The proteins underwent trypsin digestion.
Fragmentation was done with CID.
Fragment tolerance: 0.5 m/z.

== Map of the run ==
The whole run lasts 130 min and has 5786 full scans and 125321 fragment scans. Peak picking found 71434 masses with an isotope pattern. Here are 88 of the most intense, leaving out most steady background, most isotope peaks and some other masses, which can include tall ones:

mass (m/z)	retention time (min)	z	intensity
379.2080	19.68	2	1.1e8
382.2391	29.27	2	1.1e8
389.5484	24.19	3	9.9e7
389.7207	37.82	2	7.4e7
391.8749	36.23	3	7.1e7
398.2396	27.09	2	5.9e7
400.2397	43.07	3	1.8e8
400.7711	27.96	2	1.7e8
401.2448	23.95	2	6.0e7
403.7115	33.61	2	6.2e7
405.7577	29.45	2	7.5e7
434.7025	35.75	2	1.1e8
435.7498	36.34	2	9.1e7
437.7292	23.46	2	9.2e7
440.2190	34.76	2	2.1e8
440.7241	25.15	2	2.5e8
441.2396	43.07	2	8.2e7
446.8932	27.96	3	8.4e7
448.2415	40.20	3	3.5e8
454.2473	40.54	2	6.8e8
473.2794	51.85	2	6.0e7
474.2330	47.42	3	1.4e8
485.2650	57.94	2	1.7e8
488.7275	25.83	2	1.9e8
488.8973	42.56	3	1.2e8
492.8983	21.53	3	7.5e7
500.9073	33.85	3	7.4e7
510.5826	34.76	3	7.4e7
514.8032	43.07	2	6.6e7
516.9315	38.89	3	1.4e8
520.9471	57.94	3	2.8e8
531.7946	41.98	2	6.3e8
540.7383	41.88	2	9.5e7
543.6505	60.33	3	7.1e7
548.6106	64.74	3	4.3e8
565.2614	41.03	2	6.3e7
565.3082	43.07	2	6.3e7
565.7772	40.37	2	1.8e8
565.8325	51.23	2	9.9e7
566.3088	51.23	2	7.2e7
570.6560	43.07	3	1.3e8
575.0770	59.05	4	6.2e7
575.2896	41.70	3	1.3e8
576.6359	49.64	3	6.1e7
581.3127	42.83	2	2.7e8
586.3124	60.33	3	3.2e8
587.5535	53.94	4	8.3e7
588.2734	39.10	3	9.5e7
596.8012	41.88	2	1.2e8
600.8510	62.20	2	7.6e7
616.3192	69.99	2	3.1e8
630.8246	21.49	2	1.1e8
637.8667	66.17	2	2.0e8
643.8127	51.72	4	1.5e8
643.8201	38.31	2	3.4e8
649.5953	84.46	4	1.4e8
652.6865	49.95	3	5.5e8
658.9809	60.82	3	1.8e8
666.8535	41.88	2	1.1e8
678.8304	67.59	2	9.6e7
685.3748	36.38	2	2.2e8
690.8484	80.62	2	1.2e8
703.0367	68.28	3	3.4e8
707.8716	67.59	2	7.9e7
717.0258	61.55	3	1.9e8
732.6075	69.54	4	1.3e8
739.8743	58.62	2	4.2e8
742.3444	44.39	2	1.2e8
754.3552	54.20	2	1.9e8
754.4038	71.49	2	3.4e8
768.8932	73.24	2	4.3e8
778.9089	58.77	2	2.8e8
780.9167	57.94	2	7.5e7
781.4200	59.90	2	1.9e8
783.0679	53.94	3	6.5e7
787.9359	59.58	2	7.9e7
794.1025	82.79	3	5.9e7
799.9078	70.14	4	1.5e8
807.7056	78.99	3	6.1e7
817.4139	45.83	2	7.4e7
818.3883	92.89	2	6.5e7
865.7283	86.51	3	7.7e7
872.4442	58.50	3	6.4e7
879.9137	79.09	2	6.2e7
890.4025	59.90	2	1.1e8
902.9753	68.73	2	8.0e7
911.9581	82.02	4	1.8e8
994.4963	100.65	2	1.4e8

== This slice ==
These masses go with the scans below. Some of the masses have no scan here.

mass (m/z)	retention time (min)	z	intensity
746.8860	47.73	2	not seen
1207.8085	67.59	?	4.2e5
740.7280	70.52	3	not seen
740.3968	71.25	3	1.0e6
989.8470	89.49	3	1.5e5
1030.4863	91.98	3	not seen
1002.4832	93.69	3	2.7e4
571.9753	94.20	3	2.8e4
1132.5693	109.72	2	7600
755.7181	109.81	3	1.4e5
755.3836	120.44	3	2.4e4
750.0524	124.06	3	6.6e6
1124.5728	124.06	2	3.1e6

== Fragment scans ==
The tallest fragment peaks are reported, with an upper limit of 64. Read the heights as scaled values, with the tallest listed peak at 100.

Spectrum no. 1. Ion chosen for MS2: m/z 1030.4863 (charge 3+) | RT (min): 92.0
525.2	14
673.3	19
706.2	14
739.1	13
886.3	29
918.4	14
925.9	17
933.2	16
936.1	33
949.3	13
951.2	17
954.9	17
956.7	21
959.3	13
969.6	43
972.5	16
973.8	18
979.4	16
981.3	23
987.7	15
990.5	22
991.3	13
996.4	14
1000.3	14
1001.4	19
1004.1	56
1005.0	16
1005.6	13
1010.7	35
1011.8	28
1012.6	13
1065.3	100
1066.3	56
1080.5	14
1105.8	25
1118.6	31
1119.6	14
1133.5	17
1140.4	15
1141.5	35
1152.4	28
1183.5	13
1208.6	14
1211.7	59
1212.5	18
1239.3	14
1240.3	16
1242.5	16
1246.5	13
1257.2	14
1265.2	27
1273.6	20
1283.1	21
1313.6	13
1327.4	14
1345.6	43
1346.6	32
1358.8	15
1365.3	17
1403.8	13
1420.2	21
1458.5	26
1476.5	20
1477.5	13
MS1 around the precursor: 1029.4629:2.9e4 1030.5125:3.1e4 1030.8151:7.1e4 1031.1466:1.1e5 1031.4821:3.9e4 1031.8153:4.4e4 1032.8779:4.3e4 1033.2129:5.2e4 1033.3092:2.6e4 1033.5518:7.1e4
Rank 1: AVLAGIYNTTELVMMQDSSPDFEDTWR
Posterior probability: 0.90
Marked peaks: 525.2 (b6) | 673.3 (b13++) | 706.2 (y5) | 739.1 (b14++) | 925.9 (b17++) | 969.6 (b18++) | 1004.1 (b19-H2O++) | 1065.3 (y8) | 1066.3 (y8 13C) | 1133.5 (b11) | 1152.4 (y9) | 1183.5 (b22-H2O++) | 1239.3 (y10) | 1246.5 (b12) | 1257.2 (b23++) | 1283.1 (y21++) | 1345.6 (b13) | 1346.6 (b13 13C) | 1365.3 (b25++) | 1403.8 (y24++)

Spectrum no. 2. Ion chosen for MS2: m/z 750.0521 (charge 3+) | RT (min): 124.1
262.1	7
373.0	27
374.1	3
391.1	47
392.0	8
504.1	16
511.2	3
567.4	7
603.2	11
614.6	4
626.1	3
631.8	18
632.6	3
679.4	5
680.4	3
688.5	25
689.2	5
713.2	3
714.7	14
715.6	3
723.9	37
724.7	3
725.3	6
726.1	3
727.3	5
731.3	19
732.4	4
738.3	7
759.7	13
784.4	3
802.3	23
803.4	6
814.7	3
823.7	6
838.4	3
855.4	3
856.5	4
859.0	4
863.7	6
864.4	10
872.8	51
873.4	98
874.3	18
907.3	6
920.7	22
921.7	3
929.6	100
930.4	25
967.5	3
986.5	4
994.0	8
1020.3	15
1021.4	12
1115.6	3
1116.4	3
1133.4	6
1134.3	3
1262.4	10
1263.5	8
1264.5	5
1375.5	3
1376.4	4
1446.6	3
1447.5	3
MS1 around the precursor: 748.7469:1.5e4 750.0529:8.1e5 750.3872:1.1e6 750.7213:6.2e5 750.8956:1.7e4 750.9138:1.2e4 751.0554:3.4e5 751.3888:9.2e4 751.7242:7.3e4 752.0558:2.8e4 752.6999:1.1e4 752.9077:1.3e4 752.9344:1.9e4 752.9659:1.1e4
Rank 1: QFEMEELILELAAQVLEDK
Posterior probability: 0.99
Marked peaks: 262.1 (y2) | 373.0 (y3-H2O) | 391.1 (y3) | 392.0 (y3 13C) | 504.1 (y4) | 567.4 (b9++) | 603.2 (y5) | 614.6 (y11++) | 631.8 (b10++) | 679.4 (b11-H2O++) | 688.5 (b11++) | 713.2 (y6-H2O) | 714.7 (b12-H2O++) | 723.9 (b12++) | 731.3 (y6) | 732.4 (y6 13C) | 759.7 (b13++) | 784.4 (y7-H2O) | 802.3 (y7) | 803.4 (y7 13C) | 855.4 (y8-H2O) | 864.4 (b15-H2O++ or b15-NH3++) | 872.8 (b15++) | 873.4 (y8) | 874.3 (y8 13C) | 907.3 (b7) | 929.6 (b16++) | 986.5 (y9) | 994.0 (b17++) | 1020.3 (b8) | 1021.4 (b8 13C) | 1115.6 (y10) | 1116.4 (b9-NH3) | 1133.4 (b9) | 1134.3 (b9 13C) | 1262.4 (b10) | 1263.5 (b10 13C) | 1375.5 (b11) | 1446.6 (b12)

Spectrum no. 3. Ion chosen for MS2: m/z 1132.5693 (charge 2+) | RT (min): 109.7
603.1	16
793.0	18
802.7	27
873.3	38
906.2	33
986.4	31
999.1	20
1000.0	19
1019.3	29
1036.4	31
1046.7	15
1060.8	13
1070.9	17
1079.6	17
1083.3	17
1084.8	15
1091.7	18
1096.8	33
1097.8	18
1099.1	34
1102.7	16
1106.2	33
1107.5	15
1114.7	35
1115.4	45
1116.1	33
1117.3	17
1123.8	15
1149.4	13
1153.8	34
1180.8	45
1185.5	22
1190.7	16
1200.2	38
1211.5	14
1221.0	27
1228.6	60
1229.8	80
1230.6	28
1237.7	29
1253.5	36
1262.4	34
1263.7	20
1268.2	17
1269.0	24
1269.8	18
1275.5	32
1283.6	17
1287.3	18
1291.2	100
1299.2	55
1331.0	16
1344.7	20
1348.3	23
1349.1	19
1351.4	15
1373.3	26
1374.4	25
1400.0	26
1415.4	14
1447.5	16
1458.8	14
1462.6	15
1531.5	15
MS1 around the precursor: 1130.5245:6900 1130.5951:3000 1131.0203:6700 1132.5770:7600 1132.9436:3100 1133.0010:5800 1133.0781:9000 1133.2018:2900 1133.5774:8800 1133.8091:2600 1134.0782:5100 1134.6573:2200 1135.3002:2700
Relative to scan 2, this peptide measures about 15.99 Da heavier. The peaks in common include that scan's y5, y8, y9 and y10. Moved by the same mass: that scan's b8 to 1036.4, b9 to 1149.4, b12 to 1462.6.
Rank 1: QFEM[Oxidation]EELILELAAQVLEDK
Posterior probability: 0.90
Marked peaks: 603.1 (y5) | 873.3 (y8) | 906.2 (b7-NH3) | 986.4 (y9) | 1019.3 (b8-NH3) | 1036.4 (b8) | 1115.4 (y10) | 1149.4 (b9) | 1211.5 (y11-NH3) | 1228.6 (y11) | 1462.6 (b12)

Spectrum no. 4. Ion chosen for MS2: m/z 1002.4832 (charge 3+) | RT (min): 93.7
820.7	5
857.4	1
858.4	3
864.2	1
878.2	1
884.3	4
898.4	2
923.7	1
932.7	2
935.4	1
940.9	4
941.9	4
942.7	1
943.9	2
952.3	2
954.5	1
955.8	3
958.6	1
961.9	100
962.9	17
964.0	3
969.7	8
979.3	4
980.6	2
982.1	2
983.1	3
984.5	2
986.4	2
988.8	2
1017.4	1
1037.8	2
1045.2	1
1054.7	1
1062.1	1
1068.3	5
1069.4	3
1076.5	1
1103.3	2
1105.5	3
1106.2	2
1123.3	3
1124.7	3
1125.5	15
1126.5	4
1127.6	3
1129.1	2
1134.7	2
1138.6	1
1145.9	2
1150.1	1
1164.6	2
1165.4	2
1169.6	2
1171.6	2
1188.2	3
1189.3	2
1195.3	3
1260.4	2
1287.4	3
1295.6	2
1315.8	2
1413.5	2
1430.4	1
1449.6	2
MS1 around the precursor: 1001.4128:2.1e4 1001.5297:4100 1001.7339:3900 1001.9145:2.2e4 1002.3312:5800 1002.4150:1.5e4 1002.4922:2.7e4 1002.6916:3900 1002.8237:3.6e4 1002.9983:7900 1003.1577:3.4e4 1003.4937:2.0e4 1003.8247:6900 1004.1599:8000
Rank 1: ENTLYQFQVSAMNIAGLGAPSTVSECFK
Posterior probability: 0.60
Could also be: other, 0.40
Marked peaks: 884.3 (b16++) | 940.9 (b17++) | 979.3 (y9-H2O) | 1068.3 (y10) | 1069.4 (y10 13C) | 1105.5 (b9-H2O) | 1123.3 (b9) | 1125.5 (y11) | 1126.5 (y11 13C) | 1129.1 (y22++)

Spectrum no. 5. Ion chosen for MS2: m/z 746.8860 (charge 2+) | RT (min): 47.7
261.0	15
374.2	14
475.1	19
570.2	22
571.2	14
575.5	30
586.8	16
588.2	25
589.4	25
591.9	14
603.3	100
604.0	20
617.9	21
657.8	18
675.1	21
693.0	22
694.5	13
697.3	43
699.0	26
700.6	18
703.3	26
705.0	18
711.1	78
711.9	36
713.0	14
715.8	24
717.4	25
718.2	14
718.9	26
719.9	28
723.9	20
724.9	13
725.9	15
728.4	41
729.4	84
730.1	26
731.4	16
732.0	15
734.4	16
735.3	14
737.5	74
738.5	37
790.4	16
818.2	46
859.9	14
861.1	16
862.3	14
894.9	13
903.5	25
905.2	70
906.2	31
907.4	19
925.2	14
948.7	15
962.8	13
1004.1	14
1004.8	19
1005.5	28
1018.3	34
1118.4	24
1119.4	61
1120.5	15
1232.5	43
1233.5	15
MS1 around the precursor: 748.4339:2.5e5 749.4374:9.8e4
Rank 1: PYITLSSQDINNK
Posterior probability: 0.99
Marked peaks: 261.0 (b2 or y2) | 475.1 (b4) | 570.2 (b5-H2O) | 588.2 (b5) | 603.3 (y5) | 675.1 (b6) | 737.5 (precursor-H2O++) | 818.2 (y7) | 905.2 (y8) | 906.2 (y8 13C) | 1005.5 (b9) | 1018.3 (y9) | 1118.4 (b10) | 1119.4 (y10) | 1120.5 (y10 13C) | 1232.5 (y11) | 1233.5 (y11 13C)

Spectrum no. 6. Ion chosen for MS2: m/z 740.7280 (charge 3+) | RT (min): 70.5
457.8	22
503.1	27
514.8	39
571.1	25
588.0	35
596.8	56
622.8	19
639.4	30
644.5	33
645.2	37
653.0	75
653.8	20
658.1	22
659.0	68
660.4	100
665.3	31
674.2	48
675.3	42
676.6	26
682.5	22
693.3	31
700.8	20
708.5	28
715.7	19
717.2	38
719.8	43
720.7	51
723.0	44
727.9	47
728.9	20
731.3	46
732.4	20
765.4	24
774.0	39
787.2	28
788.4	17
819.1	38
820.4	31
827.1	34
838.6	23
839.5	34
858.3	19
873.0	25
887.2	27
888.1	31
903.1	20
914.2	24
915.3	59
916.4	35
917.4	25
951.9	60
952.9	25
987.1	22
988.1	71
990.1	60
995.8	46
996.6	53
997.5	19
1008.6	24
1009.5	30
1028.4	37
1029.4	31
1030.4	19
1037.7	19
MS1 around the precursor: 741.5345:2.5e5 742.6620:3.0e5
Rank 1: GHLDNISNN[Deamidated]LLIGAINIENGK
Posterior probability: 0.35
Could also be: GHLDNISN[Deamidated]NLLIGAINIENGK, 0.30; GHLDN[Deamidated]ISNNLLIGAINIENGK, 0.25
Marked peaks, assuming the first: 514.8 (y10++) | 571.1 (y11++) | 596.8 (b11++) | 674.2 (y6) | 708.5 (b14-H2O++) | 717.2 (b14++) | 774.0 (b15++) | 787.2 (y7) | 788.4 (y7 13C) | 858.3 (y8) | 915.3 (y9) | 916.4 (y9 13C) | 951.9 (b18++) | 1028.4 (y10) | 1037.7 (b20++)

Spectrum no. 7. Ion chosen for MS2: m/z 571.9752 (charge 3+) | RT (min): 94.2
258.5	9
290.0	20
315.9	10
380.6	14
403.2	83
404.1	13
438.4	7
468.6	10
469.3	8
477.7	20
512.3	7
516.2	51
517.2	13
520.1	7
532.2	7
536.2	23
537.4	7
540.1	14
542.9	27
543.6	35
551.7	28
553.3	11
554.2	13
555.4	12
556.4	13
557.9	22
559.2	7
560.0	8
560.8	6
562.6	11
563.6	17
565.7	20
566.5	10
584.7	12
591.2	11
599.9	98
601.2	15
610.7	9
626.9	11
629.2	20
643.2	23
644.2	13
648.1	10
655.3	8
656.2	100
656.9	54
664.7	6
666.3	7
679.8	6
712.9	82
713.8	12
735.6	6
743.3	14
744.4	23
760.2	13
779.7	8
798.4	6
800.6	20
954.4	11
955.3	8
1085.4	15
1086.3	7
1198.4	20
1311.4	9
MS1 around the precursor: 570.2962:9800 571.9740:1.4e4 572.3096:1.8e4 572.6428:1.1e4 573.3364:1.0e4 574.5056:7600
Rank 1: LGDDLEPTLMLLLDR
Posterior probability: 0.99
Marked peaks: 290.0 (y2) | 380.6 (y6++) | 403.2 (y3) | 404.1 (y3 13C) | 477.7 (b9++) | 516.2 (y4) | 517.2 (y4 13C) | 536.2 (y9++) | 543.6 (b10++) | 599.9 (b11++) | 601.2 (y10++) | 629.2 (y5) | 643.2 (b6) | 644.2 (b6 13C) | 656.2 (b12++) | 712.9 (b13++) | 743.3 (y6-NH3) | 760.2 (y6) | 954.4 (b9) | 1085.4 (b10) | 1086.3 (b10 13C) | 1198.4 (b11)

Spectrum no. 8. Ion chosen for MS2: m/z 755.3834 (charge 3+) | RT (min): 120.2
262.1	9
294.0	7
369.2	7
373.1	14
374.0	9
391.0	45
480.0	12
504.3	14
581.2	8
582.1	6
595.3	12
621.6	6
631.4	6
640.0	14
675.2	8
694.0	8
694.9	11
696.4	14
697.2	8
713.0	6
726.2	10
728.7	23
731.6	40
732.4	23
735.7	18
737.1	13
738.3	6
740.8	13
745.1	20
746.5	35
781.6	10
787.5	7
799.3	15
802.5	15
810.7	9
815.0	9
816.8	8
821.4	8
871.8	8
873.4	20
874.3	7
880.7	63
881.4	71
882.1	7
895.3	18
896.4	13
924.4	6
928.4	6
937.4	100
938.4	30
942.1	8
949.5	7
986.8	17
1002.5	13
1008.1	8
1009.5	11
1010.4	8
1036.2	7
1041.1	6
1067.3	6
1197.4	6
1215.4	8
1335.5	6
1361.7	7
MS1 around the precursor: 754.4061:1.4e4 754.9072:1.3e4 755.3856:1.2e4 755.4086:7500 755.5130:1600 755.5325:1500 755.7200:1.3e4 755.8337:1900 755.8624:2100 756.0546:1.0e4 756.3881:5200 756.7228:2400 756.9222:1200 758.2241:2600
Compared with scan 2, the neutral mass is about 15.99 Da heavier. Shared peaks include that scan's y2, y3, y4, y6, y7 and y8. Moved by the same mass, divided by the ion's charge: that scan's b10++ to 640.0, b11++ to 696.4, b16++ to 937.4, b17++ to 1002.5.
Rank 1: QFEM[Oxidation]EELILELAAQVLEDK
Posterior probability: 0.99
Marked peaks: 262.1 (y2) | 391.0 (y3) | 504.3 (y4) | 640.0 (b10++) | 696.4 (b11++) | 731.6 (y6) | 802.5 (y7) | 873.4 (y8) | 874.3 (y8 13C) | 881.4 (b15++) | 895.3 (a7) | 937.4 (b16++) | 1002.5 (b17++)

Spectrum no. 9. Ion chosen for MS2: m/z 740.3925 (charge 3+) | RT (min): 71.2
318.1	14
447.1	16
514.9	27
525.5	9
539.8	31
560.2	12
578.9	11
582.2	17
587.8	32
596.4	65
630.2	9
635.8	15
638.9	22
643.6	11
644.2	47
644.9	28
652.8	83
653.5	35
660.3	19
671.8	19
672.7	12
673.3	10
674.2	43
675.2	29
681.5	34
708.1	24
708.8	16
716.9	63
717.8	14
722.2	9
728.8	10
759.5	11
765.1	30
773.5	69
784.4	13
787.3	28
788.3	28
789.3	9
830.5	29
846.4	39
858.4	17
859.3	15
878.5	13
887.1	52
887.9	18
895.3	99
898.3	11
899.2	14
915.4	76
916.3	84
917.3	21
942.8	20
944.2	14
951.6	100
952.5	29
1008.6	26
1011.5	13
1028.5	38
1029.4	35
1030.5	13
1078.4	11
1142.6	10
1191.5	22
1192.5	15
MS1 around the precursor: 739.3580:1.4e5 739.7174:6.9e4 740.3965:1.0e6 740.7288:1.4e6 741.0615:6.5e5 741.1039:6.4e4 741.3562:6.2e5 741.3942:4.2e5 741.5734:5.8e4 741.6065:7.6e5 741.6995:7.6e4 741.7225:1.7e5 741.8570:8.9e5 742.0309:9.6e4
Rank 1: GHLDNISNNLLIGAINIENGK
Posterior probability: 0.90
Marked peaks: 318.1 (y3) | 447.1 (y4) | 514.9 (y10++) | 539.8 (b10++) | 560.2 (y5) | 596.4 (b11++) | 652.8 (b12++) | 674.2 (y6) | 681.5 (b13++) | 716.9 (b14++) | 773.5 (b15++) | 787.3 (y7) | 830.5 (b16++) | 858.4 (y8) | 887.1 (b17++) | 899.2 (y17++) | 915.4 (y9) | 951.6 (b18++) | 1008.6 (b19++) | 1028.5 (y10) | 1078.4 (b10) | 1191.5 (b11) | 1192.5 (b11 13C)

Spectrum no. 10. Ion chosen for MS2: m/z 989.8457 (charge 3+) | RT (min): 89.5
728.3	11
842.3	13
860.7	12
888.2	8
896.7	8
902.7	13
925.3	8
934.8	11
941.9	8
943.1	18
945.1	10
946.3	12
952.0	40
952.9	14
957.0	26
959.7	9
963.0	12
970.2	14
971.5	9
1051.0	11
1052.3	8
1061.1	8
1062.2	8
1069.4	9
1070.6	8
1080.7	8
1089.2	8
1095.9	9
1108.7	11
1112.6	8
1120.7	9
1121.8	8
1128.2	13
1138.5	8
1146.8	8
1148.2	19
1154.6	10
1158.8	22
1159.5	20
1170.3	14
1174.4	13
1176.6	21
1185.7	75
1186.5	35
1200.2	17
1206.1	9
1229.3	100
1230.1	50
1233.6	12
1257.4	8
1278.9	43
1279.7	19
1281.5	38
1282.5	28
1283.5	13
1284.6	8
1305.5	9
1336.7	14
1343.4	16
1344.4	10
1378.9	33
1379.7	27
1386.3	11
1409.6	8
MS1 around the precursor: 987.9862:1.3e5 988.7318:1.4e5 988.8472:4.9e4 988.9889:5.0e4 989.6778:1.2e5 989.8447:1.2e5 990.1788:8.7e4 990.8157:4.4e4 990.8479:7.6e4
Rank 1: LPAEVSPINYSLC[Carbamidomethyl]LKPDLLDFTFEGK isolated at M+1
Posterior probability: 0.90
Marked peaks: 728.3 (y6) | 842.3 (y14++) | 941.9 (y16++) | 952.0 (y25+++) | 1069.4 (y9) | 1080.7 (y18++) | 1154.6 (b11-NH3) | 1185.7 (y20++) | 1229.3 (y21++) | 1278.9 (y22++) | 1281.5 (y11) | 1282.5 (y11 13C) | 1343.4 (y23++) | 1378.9 (y24++) | 1409.6 (y12)

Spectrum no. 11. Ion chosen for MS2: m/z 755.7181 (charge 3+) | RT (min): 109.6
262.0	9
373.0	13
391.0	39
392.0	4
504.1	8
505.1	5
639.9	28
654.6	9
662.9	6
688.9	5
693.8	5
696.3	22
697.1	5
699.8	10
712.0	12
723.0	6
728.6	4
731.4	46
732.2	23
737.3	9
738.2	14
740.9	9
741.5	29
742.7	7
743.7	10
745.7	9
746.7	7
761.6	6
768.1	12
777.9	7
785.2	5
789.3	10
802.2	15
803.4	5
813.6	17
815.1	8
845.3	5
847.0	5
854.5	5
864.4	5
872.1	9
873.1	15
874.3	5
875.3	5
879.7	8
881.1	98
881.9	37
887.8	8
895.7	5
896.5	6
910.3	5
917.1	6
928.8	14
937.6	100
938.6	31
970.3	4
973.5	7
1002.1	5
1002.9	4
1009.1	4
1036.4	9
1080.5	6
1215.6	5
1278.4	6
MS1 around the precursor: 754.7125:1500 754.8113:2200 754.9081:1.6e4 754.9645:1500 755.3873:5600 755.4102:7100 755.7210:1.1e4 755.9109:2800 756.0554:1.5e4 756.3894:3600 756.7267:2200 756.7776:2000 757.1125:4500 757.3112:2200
Rank 1: QFEM[Oxidation]EELILELAAQVLEDK isolated at M+1
Posterior probability: 0.45
Could also be: other, 0.55
Marked peaks: 262.0 (y2) | 373.0 (y3-H2O) | 391.0 (y3) | 392.0 (y3 13C) | 504.1 (y4) | 639.9 (b10++) | 696.3 (b11++) | 731.4 (y6) | 785.2 (y7-NH3) | 802.2 (y7) | 803.4 (y7 13C) | 872.1 (b15-H2O++) | 881.1 (b15++) | 937.6 (b16++) | 1002.1 (b17++) | 1036.4 (b8) | 1278.4 (b10)

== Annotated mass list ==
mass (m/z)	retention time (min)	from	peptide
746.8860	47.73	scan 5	PYITLSSQDINNK
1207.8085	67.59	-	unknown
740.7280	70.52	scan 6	GHLDNISNN[Deamidated]LLIGAINIENGK (site uncertain)
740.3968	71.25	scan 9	GHLDNISNNLLIGAINIENGK
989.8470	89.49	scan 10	LPAEVSPINYSLC[Carbamidomethyl]LKPDLLDFTFEGK isolated at M+1
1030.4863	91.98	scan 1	AVLAGIYNTTELVMMQDSSPDFEDTWR
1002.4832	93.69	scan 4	ENTLYQFQVSAMNIAGLGAPSTVSECFK (uncertain)
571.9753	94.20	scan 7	LGDDLEPTLMLLLDR
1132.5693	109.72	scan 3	QFEM[Oxidation]EELILELAAQVLEDK
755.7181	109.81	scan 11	QFEM[Oxidation]EELILELAAQVLEDK isolated at M+1 (only a guess)
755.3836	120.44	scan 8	QFEM[Oxidation]EELILELAAQVLEDK
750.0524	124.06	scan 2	QFEMEELILELAAQVLEDK
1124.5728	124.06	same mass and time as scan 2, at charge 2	QFEMEELILELAAQVLEDK